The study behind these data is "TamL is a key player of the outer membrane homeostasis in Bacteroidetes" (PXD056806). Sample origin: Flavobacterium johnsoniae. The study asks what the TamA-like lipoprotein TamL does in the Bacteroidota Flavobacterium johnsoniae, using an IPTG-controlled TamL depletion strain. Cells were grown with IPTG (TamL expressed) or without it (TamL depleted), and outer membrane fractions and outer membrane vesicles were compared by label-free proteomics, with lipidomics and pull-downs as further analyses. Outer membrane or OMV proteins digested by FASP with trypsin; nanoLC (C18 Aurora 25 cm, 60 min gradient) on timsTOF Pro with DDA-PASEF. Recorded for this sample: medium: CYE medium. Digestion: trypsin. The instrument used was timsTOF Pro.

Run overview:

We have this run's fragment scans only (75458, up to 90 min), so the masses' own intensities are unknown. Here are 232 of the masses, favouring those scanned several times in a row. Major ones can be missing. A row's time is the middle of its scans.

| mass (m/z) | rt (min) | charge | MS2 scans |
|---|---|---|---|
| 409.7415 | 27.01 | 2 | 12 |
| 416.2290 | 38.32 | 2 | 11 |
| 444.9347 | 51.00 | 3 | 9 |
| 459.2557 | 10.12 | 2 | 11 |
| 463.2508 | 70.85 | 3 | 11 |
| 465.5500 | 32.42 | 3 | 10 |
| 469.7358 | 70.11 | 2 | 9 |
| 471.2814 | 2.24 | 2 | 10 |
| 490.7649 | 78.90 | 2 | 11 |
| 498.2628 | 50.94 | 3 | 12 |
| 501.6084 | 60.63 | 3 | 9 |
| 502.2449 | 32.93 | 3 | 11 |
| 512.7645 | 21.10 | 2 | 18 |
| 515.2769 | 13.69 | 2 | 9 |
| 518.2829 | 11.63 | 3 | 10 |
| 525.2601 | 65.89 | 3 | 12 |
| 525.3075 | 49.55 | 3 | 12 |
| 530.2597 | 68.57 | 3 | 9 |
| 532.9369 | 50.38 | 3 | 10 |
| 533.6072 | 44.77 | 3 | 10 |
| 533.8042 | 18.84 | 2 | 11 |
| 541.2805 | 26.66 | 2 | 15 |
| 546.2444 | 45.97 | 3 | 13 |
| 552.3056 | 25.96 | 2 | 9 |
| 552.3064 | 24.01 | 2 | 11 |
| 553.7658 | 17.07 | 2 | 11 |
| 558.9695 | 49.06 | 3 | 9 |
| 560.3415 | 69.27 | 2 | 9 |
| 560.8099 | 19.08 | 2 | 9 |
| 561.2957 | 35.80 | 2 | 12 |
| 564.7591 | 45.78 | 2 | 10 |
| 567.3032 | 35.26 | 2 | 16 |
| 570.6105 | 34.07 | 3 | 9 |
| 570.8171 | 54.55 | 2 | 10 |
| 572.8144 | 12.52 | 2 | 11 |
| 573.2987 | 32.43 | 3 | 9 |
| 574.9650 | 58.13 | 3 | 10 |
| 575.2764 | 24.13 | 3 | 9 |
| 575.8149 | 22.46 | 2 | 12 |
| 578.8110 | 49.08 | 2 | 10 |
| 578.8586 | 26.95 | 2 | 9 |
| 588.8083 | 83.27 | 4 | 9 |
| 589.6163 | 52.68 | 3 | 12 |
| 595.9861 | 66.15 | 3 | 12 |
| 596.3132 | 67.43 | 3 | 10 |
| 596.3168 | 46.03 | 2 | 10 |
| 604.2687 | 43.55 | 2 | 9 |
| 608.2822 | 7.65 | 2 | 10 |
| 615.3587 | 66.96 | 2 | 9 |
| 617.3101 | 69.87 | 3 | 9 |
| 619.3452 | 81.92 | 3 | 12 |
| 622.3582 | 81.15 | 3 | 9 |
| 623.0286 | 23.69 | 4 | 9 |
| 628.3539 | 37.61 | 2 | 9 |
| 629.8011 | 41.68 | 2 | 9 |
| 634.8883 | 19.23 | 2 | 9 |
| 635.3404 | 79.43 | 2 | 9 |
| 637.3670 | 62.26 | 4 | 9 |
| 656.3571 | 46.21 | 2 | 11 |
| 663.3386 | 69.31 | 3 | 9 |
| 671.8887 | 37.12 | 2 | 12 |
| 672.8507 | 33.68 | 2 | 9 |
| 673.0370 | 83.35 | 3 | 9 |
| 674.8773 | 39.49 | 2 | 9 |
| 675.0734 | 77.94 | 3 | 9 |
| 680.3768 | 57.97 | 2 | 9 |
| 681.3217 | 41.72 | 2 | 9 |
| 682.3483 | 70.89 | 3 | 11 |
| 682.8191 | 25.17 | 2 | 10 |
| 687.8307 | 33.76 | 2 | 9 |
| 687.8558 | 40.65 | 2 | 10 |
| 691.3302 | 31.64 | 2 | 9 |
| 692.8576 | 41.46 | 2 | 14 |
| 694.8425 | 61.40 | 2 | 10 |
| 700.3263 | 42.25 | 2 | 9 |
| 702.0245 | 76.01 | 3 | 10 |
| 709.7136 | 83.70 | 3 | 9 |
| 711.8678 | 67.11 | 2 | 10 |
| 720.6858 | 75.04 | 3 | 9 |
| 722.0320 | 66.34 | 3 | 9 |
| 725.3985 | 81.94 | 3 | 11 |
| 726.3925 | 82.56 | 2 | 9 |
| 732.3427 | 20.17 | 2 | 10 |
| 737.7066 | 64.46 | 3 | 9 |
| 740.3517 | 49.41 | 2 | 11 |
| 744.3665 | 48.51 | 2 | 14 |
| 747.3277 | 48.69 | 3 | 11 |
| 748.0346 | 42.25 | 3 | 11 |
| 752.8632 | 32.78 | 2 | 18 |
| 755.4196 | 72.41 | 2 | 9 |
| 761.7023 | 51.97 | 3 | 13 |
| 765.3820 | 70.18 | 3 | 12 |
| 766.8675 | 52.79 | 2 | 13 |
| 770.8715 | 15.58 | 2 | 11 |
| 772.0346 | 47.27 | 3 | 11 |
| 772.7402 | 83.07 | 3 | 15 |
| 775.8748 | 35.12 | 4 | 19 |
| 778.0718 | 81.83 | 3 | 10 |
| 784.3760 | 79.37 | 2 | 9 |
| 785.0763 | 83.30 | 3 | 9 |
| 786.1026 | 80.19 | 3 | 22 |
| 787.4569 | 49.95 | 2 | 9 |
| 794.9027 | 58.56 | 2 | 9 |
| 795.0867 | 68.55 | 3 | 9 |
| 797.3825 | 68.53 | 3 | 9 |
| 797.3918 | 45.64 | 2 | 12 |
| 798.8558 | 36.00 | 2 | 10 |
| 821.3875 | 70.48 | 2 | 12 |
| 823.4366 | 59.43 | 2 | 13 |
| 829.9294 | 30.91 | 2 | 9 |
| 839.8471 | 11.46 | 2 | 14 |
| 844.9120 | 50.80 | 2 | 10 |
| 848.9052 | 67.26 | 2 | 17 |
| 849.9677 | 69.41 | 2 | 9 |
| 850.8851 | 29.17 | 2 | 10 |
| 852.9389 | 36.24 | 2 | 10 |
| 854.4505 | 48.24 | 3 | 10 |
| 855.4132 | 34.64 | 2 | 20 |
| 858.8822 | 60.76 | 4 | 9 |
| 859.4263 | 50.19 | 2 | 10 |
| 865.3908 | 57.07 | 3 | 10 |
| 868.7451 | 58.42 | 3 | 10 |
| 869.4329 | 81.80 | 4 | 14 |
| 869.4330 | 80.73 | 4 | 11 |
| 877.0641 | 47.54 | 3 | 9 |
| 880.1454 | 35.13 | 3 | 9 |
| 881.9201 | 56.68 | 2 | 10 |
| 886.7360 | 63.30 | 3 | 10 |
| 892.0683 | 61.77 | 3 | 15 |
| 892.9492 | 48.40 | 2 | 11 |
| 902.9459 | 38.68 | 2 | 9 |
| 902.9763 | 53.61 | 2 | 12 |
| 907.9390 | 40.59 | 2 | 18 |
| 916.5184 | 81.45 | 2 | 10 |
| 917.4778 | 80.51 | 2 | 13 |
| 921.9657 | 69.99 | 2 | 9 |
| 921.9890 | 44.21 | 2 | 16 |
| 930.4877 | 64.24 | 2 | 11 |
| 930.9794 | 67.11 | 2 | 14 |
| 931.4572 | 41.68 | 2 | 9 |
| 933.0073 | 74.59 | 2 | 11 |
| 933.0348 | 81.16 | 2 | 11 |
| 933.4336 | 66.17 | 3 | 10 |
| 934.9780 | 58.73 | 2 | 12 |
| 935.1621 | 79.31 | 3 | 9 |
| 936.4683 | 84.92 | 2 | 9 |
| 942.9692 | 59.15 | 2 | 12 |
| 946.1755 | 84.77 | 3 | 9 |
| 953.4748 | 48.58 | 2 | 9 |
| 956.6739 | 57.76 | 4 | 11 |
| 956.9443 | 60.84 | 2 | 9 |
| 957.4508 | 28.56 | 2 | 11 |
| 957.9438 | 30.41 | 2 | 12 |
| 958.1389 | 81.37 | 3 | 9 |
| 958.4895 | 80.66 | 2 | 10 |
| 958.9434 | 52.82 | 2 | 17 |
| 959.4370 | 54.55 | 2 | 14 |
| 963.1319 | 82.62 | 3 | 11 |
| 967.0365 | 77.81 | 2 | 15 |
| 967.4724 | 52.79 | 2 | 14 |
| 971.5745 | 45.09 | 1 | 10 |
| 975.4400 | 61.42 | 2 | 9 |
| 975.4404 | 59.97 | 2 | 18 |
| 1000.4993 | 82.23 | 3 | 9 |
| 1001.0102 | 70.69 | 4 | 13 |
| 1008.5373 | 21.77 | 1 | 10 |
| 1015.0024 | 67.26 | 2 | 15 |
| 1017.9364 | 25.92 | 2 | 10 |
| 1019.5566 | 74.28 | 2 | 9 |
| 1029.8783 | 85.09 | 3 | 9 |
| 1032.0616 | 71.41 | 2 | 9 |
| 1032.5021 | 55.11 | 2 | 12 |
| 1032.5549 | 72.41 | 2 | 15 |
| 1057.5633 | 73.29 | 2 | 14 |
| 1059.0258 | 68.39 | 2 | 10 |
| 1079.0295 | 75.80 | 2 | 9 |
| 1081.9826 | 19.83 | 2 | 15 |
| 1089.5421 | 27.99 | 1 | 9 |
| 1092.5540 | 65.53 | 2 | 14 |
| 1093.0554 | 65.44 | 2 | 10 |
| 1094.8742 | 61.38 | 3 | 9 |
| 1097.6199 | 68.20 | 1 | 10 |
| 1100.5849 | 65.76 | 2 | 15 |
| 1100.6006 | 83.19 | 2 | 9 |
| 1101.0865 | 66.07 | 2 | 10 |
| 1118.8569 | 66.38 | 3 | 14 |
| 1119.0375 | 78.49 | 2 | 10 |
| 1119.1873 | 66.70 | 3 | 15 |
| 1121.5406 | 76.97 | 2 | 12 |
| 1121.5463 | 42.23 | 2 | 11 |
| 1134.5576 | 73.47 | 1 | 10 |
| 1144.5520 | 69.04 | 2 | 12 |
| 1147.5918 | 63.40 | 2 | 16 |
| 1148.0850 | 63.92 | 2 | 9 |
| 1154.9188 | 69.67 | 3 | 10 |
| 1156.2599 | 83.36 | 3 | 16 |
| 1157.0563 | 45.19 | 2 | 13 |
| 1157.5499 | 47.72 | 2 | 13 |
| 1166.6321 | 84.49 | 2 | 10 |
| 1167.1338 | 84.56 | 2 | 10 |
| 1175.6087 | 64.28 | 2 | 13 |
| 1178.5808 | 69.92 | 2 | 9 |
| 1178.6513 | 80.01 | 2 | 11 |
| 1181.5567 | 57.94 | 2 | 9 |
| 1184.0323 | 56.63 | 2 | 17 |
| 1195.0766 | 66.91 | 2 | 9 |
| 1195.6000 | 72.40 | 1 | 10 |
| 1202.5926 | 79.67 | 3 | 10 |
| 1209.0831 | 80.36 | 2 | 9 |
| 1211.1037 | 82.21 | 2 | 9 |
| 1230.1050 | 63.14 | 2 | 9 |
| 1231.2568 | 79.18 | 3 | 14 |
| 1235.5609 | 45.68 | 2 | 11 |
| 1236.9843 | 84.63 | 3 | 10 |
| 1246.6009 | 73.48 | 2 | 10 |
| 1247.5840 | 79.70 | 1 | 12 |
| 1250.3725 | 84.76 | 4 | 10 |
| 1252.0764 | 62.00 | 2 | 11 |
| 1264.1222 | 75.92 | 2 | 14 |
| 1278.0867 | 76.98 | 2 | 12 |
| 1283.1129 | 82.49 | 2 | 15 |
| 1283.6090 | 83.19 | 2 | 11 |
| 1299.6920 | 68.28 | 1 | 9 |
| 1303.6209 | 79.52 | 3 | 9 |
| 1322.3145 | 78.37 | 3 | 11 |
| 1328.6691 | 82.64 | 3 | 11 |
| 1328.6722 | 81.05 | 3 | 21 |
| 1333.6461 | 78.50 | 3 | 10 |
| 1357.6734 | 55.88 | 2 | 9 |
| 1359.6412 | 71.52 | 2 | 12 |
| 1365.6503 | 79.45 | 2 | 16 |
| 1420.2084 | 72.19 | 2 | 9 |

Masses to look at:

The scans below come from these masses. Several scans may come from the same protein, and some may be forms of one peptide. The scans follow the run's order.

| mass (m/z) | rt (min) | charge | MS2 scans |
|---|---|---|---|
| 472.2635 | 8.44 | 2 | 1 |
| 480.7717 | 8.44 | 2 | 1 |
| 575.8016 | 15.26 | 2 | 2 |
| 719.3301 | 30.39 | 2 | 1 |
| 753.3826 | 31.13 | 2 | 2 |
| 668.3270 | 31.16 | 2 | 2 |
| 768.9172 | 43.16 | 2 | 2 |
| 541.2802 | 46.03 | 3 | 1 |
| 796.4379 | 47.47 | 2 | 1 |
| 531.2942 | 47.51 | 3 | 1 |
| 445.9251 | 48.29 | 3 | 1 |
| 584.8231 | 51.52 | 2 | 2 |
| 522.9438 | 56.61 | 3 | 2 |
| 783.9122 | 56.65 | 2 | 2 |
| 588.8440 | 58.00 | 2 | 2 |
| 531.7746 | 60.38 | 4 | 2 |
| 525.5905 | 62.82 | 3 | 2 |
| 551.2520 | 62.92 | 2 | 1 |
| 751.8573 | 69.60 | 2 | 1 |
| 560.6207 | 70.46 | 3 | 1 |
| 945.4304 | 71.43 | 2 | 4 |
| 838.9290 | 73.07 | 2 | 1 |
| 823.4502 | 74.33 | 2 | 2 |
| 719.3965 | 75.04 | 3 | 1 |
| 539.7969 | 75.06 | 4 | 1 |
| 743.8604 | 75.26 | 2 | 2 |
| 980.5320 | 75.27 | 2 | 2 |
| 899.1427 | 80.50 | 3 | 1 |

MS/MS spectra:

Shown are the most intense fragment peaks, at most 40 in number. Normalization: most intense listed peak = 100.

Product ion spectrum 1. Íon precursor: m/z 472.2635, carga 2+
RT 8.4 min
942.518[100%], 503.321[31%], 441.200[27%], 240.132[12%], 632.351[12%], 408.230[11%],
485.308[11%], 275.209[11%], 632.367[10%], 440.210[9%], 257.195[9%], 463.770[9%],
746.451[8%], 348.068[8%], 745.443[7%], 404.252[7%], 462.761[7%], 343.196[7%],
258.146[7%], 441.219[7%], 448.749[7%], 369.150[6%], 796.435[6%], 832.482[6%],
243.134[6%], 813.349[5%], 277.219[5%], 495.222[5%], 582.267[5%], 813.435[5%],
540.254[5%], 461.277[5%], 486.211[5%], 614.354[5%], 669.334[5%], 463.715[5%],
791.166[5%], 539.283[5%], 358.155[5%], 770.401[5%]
Match: (-17.03)-QSLEVEKK
Est. probability: 90%
Close rivals: none close
Annotation:
y2	275.209
y3	404.252
y4	503.321
y5	632.367
y6	745.443
y7	832.482
b4	441.200
y4-H2O	485.308
y5-H2O	614.354
y7-NH3++	408.230

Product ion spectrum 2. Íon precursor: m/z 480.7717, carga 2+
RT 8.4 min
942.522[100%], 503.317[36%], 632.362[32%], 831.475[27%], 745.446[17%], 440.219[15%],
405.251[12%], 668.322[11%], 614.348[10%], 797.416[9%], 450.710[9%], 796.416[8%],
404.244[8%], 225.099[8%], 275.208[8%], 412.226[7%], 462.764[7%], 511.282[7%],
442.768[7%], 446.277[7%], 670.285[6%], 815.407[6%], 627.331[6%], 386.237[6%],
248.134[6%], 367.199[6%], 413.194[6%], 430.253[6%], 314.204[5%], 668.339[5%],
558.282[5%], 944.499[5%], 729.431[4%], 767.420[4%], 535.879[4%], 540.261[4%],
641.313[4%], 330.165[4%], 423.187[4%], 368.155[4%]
Compared with scan 1, this peptide measures about 17.02 Da heavier. Shared peaks include that scan's y2, y4, y5 and y6.
Match: QSLEVEKK
Est. probability: 99%
Close rivals: none close
Annotation:
y2	275.208
y4	503.317
y5	632.362
y6	745.446
y3-H2O	386.237
y5-H2O	614.348
b5-NH3	540.261
b6-H2O	668.322
b7-H2O	796.416
int. SLE	330.165

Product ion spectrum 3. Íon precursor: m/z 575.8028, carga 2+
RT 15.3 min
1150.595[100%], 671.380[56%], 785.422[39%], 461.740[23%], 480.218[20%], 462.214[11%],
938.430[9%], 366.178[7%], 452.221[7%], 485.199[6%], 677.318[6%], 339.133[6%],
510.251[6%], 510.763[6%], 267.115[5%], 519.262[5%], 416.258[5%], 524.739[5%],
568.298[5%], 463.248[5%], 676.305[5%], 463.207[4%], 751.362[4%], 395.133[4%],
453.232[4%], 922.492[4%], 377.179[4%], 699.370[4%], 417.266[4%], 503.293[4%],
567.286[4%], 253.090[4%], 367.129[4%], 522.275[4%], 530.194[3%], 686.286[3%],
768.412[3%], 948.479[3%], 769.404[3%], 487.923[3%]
Match: IDHNPASGIAR
Est. probability: 99%
Close rivals: none close
Annotation:
y4	416.258
y5	503.293
y7	671.380
y8	785.422
y9	922.492
y9++	461.740
y10++	519.262
b3	366.178
b4	480.218
b9++	453.232
y8-NH3	768.412
y10-H2O++	510.251
b4-H2O	462.214
a4	452.221
parent-NH3++	567.286
parent	1150.595
int. DH	253.090

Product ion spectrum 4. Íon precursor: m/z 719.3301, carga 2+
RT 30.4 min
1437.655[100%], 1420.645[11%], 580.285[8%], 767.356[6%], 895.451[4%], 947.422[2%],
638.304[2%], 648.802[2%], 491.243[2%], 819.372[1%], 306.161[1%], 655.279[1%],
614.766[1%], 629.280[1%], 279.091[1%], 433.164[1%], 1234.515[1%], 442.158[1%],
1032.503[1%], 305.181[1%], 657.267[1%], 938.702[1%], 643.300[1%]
Match: YDYTKFEGETGK
Est. probability: 99%
Close rivals: none close
Annotation:
y3	305.181
y5	491.243
y7	767.356
y8	895.451
y10++	580.285
b3	442.158
b7	947.422
b10	1234.515
y11-NH3++	629.280
parent	1437.655

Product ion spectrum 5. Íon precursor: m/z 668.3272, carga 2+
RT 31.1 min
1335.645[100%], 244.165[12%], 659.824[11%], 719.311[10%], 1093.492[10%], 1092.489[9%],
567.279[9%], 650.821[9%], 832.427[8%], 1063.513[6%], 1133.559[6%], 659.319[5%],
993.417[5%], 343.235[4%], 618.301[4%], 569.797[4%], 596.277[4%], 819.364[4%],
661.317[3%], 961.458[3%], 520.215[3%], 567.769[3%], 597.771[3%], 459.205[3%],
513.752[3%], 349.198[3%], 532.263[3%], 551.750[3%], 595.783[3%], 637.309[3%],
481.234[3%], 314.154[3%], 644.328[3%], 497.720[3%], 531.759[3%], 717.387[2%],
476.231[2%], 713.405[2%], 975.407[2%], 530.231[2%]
Match: TTATEDKMDVPK
Est. probability: 99%
Close rivals: none close
Annotation:
y2	244.165
y3	343.235
y6	717.387
y7	832.427
y8	961.458
y8++	481.234
y9++	531.759
y10	1133.559
y10++	567.279
b9	993.417
b10	1092.489
b9-H2O	975.407
parent-H2O++	659.319
parent-NH3++	659.824
parent	1335.645
y9++ 13C	532.263
b10 13C	1093.492

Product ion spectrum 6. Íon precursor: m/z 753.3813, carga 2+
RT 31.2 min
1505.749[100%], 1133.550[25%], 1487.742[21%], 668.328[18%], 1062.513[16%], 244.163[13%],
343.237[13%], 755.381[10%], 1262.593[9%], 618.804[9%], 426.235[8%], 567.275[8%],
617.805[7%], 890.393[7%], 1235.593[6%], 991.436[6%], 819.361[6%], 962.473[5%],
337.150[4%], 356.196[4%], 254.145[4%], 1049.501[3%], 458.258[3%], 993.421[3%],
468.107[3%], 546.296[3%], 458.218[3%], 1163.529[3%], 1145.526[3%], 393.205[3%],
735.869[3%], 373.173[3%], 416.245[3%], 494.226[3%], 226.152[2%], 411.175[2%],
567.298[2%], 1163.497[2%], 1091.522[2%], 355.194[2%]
Against scan 5, the neutral mass is about 170.11 Da heavier. Shared peaks include that scan's y2, y3, y10 and y10++. Moved by the same mass: scan 5's b9 to 1163.529 (b11 here), b10 to 1262.593 (b12 here).
Match: GITTATEDKMDVPK
Est. probability: 99%
Close rivals: none close
Annotation:
y2	244.163
y3	343.237
y4	458.258
y9	1062.513
y10	1133.550
y10++	567.275
y11++	617.805
y12++	668.328
b11	1163.529
b12	1262.593
b4-H2O	355.194
b5-H2O	426.235
b11-H2O	1145.526
parent	1505.749
int. EDK	373.173

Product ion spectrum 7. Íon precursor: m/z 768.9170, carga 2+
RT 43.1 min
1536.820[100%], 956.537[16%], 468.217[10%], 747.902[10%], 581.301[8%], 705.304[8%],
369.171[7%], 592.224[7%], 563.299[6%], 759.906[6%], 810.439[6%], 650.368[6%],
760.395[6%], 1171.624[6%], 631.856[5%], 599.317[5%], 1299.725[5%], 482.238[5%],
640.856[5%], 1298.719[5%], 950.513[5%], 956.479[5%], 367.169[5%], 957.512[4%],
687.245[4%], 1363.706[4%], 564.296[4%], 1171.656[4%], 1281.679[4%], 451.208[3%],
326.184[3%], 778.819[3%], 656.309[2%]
Match: THQTIQQIANNLR
Est. probability: 90%
Close rivals: none close
Annotation:
y8	956.537
y11	1298.719
b3	367.169
b4	468.217
b5	581.301
b8	950.513
y11-NH3	1281.679
y11-H2O++	640.856
b5-H2O	563.299
parent-H2O++	759.906
parent-NH3++	760.395
parent	1536.820
y11 13C	1299.725

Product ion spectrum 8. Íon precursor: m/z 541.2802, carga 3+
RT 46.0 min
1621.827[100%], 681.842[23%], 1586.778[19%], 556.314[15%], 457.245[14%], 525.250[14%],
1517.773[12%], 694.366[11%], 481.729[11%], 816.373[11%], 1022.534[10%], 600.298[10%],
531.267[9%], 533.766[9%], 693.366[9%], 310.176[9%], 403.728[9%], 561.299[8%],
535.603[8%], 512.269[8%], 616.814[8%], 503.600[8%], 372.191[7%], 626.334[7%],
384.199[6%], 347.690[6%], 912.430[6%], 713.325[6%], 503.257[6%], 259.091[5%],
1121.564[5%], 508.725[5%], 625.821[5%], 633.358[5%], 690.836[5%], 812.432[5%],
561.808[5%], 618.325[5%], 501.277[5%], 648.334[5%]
Match: NKEEVTDLHVFYK
Est. probability: 99%
Close rivals: none close
Annotation:
y2	310.176
y3	457.245
y4	556.314
y5	693.366
y6++	403.728
y8	1022.534
y9++	561.299
y10++	625.821
b3	372.191
b5	600.298
b7	816.373
b9++	533.766
y8-NH3++	503.257
y10-H2O++	616.814
y11-NH3++	681.842
b8-NH3	912.430
b9-NH3++	525.250
parent-NH3+++	535.603
parent	1621.827
int. EE	259.091

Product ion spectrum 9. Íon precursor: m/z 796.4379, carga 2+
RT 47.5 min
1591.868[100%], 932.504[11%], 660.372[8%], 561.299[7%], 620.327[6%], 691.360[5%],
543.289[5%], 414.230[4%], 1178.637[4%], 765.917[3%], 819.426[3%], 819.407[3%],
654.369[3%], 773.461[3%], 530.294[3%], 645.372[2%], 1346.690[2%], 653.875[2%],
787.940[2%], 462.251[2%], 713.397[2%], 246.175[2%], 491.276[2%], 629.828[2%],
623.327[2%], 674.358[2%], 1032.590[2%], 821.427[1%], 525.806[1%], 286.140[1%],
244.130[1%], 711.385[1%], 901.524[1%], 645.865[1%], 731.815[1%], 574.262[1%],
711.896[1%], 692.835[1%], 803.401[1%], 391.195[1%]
Match: AVDKFVIQASASEVK
Est. probability: 99%
Close rivals: none close
Annotation:
y4	462.251
y6	620.327
y7	691.360
y8	819.426
y9	932.504
y11	1178.637
y12++	653.875
y13++	711.385
b3	286.140
b4	414.230
b5	561.299
b6	660.372
b7	773.461
b8	901.524
b10++	530.294
b13	1346.690
b5-H2O	543.289
parent-NH3++	787.940
parent	1591.868
int. DKF	391.195

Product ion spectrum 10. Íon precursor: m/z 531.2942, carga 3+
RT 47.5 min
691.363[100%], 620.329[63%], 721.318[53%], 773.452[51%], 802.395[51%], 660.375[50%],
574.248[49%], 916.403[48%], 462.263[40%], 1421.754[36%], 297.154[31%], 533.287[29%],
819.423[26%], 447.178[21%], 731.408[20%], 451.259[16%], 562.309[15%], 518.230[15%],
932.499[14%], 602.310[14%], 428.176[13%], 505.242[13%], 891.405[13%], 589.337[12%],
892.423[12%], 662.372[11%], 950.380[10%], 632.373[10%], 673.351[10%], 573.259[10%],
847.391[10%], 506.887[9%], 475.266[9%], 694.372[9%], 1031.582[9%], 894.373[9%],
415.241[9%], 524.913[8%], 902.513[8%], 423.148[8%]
The same neutral mass as scan 9, at another charge and at about the same time. The peaks in common include scan 9's b6, b7, y4, y6, y7, y8 and y9.
Match: AVDKFVIQASASEVK
Est. probability: 99%
Close rivals: none close
Annotation:
y4	462.263
y5	533.287
y6	620.329
y7	691.363
y8	819.423
y9	932.499
y10	1031.582
y13	1421.754
b6	660.375
b7	773.452
b8++	451.259
y6-H2O	602.310
y7-H2O	673.351
y8-NH3	802.395
a6	632.373

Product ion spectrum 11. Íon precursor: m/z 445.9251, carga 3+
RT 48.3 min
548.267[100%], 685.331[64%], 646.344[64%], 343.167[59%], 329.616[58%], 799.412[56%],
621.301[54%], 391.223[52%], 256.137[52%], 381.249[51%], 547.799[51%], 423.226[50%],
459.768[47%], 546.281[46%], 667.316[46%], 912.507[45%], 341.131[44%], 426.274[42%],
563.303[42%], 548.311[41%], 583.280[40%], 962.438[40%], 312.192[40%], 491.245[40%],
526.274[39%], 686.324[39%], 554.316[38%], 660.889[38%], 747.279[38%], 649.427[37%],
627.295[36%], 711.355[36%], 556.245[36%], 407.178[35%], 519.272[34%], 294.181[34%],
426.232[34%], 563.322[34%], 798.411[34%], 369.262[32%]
Match: IPTLILHGTQDK
Est. probability: 99%
Close rivals: none close
Annotation:
y4	491.245
y5	548.267
y6	685.331
y6++	343.167
y7	798.411
y10++	563.322
b3	312.192
y6-H2O	667.316
y10-H2O++	554.316
b3-H2O	294.181

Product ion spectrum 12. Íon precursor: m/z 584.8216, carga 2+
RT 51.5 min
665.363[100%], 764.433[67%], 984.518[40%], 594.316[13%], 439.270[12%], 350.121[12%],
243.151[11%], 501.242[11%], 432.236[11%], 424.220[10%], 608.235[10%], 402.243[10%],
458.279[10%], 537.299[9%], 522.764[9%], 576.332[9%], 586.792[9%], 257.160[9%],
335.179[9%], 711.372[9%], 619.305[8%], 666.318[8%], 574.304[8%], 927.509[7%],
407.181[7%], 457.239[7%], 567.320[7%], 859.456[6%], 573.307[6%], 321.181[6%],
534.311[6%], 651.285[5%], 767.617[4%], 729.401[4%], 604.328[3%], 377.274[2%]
Match: ALGYVAGINYK
Est. probability: 99%
Close rivals: none close
Annotation:
y3	424.220
y4	537.299
y5	594.316
y6	665.363
y7	764.433
y8	927.509
y9	984.518
b9	859.456

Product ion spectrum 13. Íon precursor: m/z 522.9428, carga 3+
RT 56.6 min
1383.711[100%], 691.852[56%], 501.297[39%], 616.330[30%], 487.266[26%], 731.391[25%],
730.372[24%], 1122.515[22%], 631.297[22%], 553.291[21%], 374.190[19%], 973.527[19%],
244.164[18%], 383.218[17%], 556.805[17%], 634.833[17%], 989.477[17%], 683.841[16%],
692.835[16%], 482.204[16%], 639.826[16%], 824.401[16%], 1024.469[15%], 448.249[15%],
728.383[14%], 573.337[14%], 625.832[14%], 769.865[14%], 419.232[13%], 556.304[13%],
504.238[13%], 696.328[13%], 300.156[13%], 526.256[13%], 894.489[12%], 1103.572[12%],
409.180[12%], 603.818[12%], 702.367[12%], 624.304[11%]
Match: AIDFFNKTEASVPK
Est. probability: 90%
Close rivals: none close
Annotation:
y2	244.164
y5	501.297
y7	731.391
y9	973.527
y9++	487.266
y12++	691.852
b3	300.156
y10-NH3	1103.572
y11-NH3++	625.832

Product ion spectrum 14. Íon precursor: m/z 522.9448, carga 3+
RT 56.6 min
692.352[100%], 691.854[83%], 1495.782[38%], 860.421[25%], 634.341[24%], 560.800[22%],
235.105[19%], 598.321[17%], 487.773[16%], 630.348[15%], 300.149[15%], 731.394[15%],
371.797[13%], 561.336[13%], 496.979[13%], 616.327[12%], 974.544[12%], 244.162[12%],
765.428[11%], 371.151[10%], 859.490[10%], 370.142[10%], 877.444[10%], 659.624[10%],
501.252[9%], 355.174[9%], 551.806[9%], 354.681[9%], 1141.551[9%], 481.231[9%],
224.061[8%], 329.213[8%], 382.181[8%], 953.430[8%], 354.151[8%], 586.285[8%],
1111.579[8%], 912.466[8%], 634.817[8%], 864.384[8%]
Same precursor as scan 13 and at about the same time. Shared peaks include that scan's y2, y7 and y12++.
Match: AIDFFNKTEASVPK
Est. probability: 99%
Close rivals: none close
Annotation:
y2	244.162
y6	630.348
y7	731.394
y8	859.490
y10++	560.800
y11++	634.341
y12++	691.854
y13	1495.782
y10-H2O++	551.806
y12++ 13C	692.352

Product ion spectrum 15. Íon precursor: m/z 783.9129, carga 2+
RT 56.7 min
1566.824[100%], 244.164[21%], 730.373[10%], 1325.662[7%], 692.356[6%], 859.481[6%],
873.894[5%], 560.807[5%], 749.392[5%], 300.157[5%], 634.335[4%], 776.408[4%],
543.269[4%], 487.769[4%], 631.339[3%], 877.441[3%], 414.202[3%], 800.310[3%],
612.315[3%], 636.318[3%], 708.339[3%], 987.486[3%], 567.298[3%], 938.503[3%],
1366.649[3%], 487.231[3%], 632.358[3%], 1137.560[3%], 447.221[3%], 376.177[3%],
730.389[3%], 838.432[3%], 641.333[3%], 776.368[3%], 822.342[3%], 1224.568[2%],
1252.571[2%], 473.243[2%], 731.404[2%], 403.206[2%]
Same neutral mass as scan 14, at another charge and at about the same time. Shared peaks include scan 14's y2, y7, y8, y10++ and y11++.
Match: AIDFFNKTEASVPK
Est. probability: 99%
Close rivals: none close
Annotation:
y2	244.164
y7	731.404
y8	859.481
y10++	560.807
y11++	634.335
b3	300.157
b4	447.221
b6	708.339
b10	1137.560
b11	1224.568

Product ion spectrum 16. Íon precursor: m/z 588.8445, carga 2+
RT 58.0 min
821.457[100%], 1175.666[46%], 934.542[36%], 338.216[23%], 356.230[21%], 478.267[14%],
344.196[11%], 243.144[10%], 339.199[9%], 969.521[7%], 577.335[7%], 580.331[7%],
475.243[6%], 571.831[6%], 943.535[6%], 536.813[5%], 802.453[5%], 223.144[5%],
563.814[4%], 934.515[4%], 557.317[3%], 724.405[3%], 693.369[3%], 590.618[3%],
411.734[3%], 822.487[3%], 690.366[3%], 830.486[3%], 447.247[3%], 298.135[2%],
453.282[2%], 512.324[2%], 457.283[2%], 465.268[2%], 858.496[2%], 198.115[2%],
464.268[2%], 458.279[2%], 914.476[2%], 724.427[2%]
Match: NKLPFVMISK
Est. probability: 99%
Close rivals: none close
Annotation:
y4	478.267
y5	577.335
y6	724.405
y7	821.457
y8	934.542
b2	243.144
b3	356.230
b4	453.282
b8	943.535
b3-H2O	338.216
b3-NH3	339.199
parent-NH3++	580.331
int. PFV	344.196
int. LPFV	457.283

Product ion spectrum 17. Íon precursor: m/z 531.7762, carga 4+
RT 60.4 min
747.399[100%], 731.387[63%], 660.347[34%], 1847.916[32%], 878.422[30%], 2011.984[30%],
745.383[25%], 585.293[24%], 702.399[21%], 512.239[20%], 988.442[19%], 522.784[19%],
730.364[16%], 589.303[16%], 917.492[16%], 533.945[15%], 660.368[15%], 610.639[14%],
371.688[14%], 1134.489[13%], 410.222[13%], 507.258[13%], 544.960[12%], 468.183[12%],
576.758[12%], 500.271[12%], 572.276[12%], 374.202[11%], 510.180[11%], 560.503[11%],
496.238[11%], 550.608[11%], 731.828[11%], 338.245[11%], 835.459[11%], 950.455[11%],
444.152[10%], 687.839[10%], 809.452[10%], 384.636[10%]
Match: LYSILHDYDSGISEVEKR
Est. probability: 90%
Close rivals: none close
Annotation:
y5	660.368
y6	747.399
y6++	374.202
y8	917.492
y13+++	512.239
y16	1847.916
y6-NH3	730.364

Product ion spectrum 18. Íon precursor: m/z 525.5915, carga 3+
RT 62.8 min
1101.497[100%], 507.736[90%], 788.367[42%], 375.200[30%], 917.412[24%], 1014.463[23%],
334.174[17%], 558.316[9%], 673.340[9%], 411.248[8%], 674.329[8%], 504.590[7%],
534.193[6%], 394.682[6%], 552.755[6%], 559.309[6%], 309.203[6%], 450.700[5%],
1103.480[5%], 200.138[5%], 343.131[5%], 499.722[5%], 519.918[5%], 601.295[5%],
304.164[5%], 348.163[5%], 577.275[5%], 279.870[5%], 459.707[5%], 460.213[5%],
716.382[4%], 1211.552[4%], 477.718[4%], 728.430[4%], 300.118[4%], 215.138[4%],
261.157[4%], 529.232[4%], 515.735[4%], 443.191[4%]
Match: NLFVSPEDDFHVR
Est. probability: 99%
Close rivals: none close
Annotation:
y3	411.248
y4	558.316
y5	673.340
y6	788.367
y6++	394.682
y7	917.412
y8	1014.463
y8++	507.736
y9	1101.497
y11++	674.329
b3	375.200
y7-NH3++	450.700
a2	200.138
parent-NH3+++	519.918
int. FVS	334.174

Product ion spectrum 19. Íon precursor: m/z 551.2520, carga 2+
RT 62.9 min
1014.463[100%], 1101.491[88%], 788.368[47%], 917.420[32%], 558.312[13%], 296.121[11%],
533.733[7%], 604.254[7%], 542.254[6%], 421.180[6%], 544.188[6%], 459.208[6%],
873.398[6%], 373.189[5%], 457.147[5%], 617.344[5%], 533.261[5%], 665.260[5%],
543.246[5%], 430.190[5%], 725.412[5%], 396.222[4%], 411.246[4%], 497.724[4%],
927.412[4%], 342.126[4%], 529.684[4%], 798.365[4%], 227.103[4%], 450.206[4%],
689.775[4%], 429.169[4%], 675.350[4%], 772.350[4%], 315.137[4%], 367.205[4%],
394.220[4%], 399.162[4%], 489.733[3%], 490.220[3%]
Compared with scan 18, this peptide measures about 473.26 Da lighter. The peaks in common include scan 18's y3, y4, y6 and y8.
Match: SPEDDFHVR
Est. probability: 99%
Close rivals: none close
Annotation:
y3	411.246
y4	558.312
y6	788.368
y7++	459.208
y8	1014.463
b5	544.188
y3-NH3	394.220
y7-H2O++	450.206
b3-H2O	296.121
parent	1101.491
int. PE	227.103

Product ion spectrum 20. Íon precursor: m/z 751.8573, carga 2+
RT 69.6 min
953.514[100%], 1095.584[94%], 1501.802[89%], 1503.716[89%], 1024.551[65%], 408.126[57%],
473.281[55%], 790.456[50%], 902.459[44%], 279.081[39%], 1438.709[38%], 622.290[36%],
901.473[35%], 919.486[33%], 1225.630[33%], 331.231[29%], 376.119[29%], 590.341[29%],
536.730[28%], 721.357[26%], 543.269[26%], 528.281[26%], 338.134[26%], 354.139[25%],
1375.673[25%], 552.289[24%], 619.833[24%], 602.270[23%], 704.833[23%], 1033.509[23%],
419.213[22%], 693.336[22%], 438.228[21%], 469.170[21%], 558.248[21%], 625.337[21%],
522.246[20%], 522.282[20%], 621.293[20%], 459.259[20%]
Match: M(+15.99)MEAAYSLMQLAK
Est. probability: 65%
Close rivals: MM(+15.99)EAAYSLMQLAK (35%)
Annotation (top candidate):
y3	331.231
y5	590.341
y7	790.456
y8	953.514
y9	1024.551
y10	1095.584
b2	279.081
b3	408.126

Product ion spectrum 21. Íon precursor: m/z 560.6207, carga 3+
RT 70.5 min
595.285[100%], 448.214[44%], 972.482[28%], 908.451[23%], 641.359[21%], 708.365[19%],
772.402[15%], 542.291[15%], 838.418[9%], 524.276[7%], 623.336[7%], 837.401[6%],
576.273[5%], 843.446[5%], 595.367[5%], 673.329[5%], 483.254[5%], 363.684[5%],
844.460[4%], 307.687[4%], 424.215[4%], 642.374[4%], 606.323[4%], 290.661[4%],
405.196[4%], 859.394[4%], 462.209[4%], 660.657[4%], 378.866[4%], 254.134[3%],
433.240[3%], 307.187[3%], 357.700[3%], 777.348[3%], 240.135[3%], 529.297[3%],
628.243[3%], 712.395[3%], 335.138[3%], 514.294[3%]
Match: EKGNLVMAEIFGESR
Est. probability: 99%
Close rivals: none close
Annotation:
y4	448.214
y5	595.285
y6	708.365
y7	837.401
y8	908.451
b5	542.291
b6	641.359
b7	772.402
b8	843.446
b9	972.482
b2-H2O	240.135
b5-H2O	524.276
a5	514.294

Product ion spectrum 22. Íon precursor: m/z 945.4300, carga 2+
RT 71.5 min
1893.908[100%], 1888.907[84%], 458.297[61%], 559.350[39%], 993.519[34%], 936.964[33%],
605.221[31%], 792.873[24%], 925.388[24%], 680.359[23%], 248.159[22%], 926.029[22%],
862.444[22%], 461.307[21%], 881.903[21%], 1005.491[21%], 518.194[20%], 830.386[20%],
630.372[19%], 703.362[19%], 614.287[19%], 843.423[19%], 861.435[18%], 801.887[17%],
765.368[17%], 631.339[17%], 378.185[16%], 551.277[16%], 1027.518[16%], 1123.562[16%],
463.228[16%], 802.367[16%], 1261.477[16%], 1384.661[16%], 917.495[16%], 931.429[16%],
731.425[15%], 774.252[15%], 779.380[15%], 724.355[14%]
Match: ESAMDAYEDFTATPLTK
Est. probability: 99%
Close rivals: none close
Annotation:
y2	248.159
y4	458.297
y5	559.350
y6	630.372
y7	731.425
y9	993.519
b6	605.221
y14-H2O++	792.873

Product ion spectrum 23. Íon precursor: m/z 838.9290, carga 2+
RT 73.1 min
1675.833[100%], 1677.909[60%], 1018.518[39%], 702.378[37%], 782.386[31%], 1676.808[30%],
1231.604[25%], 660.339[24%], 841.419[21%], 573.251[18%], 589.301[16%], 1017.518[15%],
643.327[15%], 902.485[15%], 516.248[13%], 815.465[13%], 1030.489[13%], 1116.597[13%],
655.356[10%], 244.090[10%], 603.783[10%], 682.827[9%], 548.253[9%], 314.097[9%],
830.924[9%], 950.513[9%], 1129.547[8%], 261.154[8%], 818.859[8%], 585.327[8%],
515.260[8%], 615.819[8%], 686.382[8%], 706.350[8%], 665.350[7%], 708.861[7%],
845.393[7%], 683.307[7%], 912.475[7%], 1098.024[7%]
Match: IFGENVDSIINNVDK
Est. probability: 99%
Close rivals: none close
Annotation:
y5	589.301
y6	702.378
y7	815.465
y8	902.485
y9	1017.518
y10	1116.597
y11++	615.819
y13++	708.861
y14++	782.386
b6	660.339

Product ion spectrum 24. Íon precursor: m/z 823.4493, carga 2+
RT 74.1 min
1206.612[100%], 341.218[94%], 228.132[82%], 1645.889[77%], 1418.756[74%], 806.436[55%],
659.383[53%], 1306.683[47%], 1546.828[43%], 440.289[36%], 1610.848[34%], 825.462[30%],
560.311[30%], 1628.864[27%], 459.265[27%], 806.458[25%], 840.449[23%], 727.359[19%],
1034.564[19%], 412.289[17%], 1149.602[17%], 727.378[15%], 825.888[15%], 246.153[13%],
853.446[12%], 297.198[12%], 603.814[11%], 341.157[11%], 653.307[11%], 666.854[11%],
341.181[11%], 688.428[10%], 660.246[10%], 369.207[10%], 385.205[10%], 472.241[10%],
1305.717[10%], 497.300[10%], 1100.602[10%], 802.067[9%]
Match: VQLVGDDLFVTNVAR
Est. probability: 99%
Close rivals: none close
Annotation:
y2	246.153
y4	459.265
y5	560.311
y6	659.383
y7	806.458
y9	1034.564
y10	1149.602
y11	1206.612
y11++	603.814
y13	1418.756
y14	1546.828
b2	228.132
b3	341.218
b4	440.289
b5	497.300
b7	727.359
b8	840.449
a4	412.289
parent	1645.889
int. LVGD	385.205

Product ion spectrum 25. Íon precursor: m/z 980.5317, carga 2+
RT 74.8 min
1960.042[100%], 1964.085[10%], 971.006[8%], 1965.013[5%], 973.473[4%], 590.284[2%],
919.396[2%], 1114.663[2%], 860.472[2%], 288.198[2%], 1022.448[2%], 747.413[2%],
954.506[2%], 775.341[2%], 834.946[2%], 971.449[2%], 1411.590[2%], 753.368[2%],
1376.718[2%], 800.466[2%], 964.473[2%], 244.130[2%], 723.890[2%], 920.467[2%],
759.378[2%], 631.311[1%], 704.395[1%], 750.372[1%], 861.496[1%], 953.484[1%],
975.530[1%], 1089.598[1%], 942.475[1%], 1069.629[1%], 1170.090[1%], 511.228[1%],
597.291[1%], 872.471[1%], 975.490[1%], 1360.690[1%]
Match: DKINLYIDLIQNNDIR
Est. probability: 90%
Close rivals: none close
Annotation:
y2	288.198
y5	631.311
y6	759.378
y7	872.471
y11	1376.718
b2	244.130
b6	747.413
b7	860.472
b8	975.530
parent	1960.042

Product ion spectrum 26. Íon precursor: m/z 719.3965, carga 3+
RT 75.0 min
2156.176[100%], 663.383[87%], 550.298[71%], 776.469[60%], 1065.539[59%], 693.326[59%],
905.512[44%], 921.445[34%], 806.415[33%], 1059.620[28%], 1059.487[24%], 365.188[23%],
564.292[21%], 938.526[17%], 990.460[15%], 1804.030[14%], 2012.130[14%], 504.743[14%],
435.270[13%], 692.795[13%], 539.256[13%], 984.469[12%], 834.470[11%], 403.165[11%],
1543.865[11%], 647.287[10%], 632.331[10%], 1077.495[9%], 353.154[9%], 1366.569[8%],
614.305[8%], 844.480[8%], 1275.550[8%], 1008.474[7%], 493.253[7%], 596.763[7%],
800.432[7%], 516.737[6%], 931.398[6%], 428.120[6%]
Match: SGHALFIEELPKFNAELIK
Est. probability: 90%
Close rivals: none close
Annotation:
y7	834.470
y9	1059.620
y13	1543.865
y15	1804.030
y17	2012.130
b4	353.154
b9	984.469
parent	2156.176

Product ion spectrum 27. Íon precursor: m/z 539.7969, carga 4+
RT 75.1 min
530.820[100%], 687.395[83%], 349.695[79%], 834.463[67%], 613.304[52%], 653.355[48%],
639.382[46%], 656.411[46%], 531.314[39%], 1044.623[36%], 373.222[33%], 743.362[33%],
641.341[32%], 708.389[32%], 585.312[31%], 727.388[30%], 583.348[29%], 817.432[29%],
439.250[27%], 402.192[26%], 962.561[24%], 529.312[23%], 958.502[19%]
Match: SGHALFIEELPKFNAELIK
Est. probability: 60%
Close rivals: none close
Annotation:
y6	687.395
y7	834.463
y8	962.561
b6	613.304
y7-NH3	817.432
b7-H2O	708.389
b12-NH3++	653.355
a6	585.312
int. PKF	373.222

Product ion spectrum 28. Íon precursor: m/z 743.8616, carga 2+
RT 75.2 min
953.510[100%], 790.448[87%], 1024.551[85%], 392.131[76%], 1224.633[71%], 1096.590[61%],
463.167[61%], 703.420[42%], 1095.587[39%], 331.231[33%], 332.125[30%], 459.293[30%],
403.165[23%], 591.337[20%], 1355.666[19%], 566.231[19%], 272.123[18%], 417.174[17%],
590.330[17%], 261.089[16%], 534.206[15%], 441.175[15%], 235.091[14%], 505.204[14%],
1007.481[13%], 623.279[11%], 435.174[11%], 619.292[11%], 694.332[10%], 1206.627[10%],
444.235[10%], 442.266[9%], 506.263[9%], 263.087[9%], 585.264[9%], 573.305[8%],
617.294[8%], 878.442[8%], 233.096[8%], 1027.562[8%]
Match: MMEAAYSLMQLAK
Est. probability: 99%
Close rivals: none close
Annotation:
y3	331.231
y4	459.293
y5	590.330
y6	703.420
y7	790.448
y8	953.510
y9	1024.551
y10	1095.587
y11	1224.633
y12	1355.666
b2	263.087
b3	392.131
b4	463.167
b5	534.206
y4-NH3	442.266
y5-NH3	573.305
y11-H2O	1206.627
a2	235.091
a4	435.174
int. ME-CO	233.096
int. ME	261.089
int. EAA	272.123
int. MEA	332.125
int. MEAA	403.165

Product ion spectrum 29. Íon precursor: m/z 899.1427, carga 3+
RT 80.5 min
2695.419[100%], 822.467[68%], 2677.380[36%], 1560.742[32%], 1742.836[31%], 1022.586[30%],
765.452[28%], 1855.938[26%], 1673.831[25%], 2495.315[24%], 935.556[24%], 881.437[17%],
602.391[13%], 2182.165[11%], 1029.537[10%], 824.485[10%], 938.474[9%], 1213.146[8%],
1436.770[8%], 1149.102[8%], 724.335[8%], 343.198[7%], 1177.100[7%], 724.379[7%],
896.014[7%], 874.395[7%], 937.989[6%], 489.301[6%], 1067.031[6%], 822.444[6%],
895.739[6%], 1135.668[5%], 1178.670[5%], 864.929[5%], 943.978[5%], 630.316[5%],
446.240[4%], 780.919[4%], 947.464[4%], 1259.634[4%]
Match: ISAAGNTDRPYLWDLSLGYLQTLK
Est. probability: 90%
Close rivals: none close
Annotation:
y4	489.301
y5	602.391
y6	765.452
y7	822.467
y8	935.556
y9	1022.586
y10	1135.668
y12	1436.770
y18	2182.165
y20++	1177.100
y22	2495.315
b4	343.198
b12	1259.634
b12++	630.316
b14	1560.742
b15	1673.831
b16-H2O	1742.836
b17-H2O	1855.938
parent	2695.419

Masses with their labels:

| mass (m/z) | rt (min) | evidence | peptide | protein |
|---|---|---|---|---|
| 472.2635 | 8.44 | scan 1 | (-17.03)-QSLEVEKK | Septal ring factor EnvC, activator of murein hydrolases AmiA and AmiB (A0A1M5HIX9) |
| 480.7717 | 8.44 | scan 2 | QSLEVEKK | Septal ring factor EnvC, activator of murein hydrolases AmiA and AmiB (A0A1M5HIX9) |
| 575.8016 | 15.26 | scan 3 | IDHNPASGIAR | Sodium/hydrogen exchanger (A5FAS1) |
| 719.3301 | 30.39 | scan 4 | YDYTKFEGETGK | eno |
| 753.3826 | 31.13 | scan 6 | GITTATEDKMDVPK | accD |
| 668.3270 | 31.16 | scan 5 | TTATEDKMDVPK | accD |
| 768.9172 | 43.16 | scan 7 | THQTIQQIANNLR | Sodium/hydrogen exchanger (A5FAS1) |
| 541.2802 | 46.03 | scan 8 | NKEEVTDLHVFYK | Tetratricopeptide repeat protein (A5FM68) |
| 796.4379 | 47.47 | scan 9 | AVDKFVIQASASEVK | Sodium/hydrogen exchanger (A5FAS1) |
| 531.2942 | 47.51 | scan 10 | AVDKFVIQASASEVK | Sodium/hydrogen exchanger (A5FAS1) |
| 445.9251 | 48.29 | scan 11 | IPTLILHGTQDK | Alpha/beta hydrolase fold protein (A5FDH2) |
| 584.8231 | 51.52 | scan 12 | ALGYVAGINYK | Tetratricopeptide repeat protein (A5FM68) |
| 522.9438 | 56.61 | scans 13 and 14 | AIDFFNKTEASVPK | Tetratricopeptide repeat protein (A5FM68) |
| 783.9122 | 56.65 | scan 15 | AIDFFNKTEASVPK | Tetratricopeptide repeat protein (A5FM68) |
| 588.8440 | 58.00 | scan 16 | NKLPFVMISK | accD |
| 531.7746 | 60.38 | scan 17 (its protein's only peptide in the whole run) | LYSILHDYDSGISEVEKR | Uncharacterized protein (A5FE98) (rests on one peptide) |
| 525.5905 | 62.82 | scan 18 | NLFVSPEDDFHVR | accD |
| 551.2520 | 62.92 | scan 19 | SPEDDFHVR | accD |
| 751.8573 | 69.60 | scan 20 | M(+15.99)MEAAYSLMQLAK (site uncertain) | accD |
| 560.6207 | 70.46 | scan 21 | EKGNLVMAEIFGESR | Tetratricopeptide repeat protein (A5FM68) |
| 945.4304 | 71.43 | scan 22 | ESAMDAYEDFTATPLTK | Sodium/hydrogen exchanger (A5FAS1) |
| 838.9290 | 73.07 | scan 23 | IFGENVDSIINNVDK | Sodium/hydrogen exchanger (A5FAS1) |
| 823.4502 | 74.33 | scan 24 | VQLVGDDLFVTNVAR | eno |
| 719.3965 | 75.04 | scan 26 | SGHALFIEELPKFNAELIK | Alpha/beta hydrolase fold protein (A5FDH2) |
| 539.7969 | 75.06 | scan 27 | SGHALFIEELPKFNAELIK (uncertain) | Alpha/beta hydrolase fold protein (A5FDH2), if the peptide is right |
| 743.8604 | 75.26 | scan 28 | MMEAAYSLMQLAK | accD |
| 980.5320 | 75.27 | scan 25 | DKINLYIDLIQNNDIR | accD |
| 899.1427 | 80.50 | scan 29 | ISAAGNTDRPYLWDLSLGYLQTLK | Tetratricopeptide repeat protein (A5FM68) |

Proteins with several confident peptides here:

- Scans 3, 7, 9, 10, 22 and 23: 5 peptides of Sodium/hydrogen exchanger (Fjoh_4708, A5FAS1). These scans cover residues 470-484, 491-501, 525-539, 596-608 and 680-696 of its 715 residues.
- Scans 4 and 24: 2 peptides of Enolase (eno, A5FN12). These scans cover residues 254-265 and 311-325 of its 430 residues.
- Scans 5, 6, 16, 18, 19, 20, 25 and 28: 7 peptides of Acetyl-coenzyme A carboxylase carboxyl transferase subunit beta (accD, A5FJY2). These scans cover residues 10-23, 43-55, 153-162, 168-180 and 269-284 of its 284 residues.
- Scans 8, 12, 13, 14, 15, 21 and 29: 5 peptides of Tetratricopeptide repeat protein (Fjoh_0660, A5FM68). These scans cover residues 118-130, 227-240, 247-257, 393-416 and 505-519 of its 786 residues.
- Scans 11 and 26: 2 peptides of Alpha/beta hydrolase fold protein (Fjoh_3736, A5FDH2). These scans cover residues 248-259 and 284-302 of its 305 residues. Scan 27 may belong here too.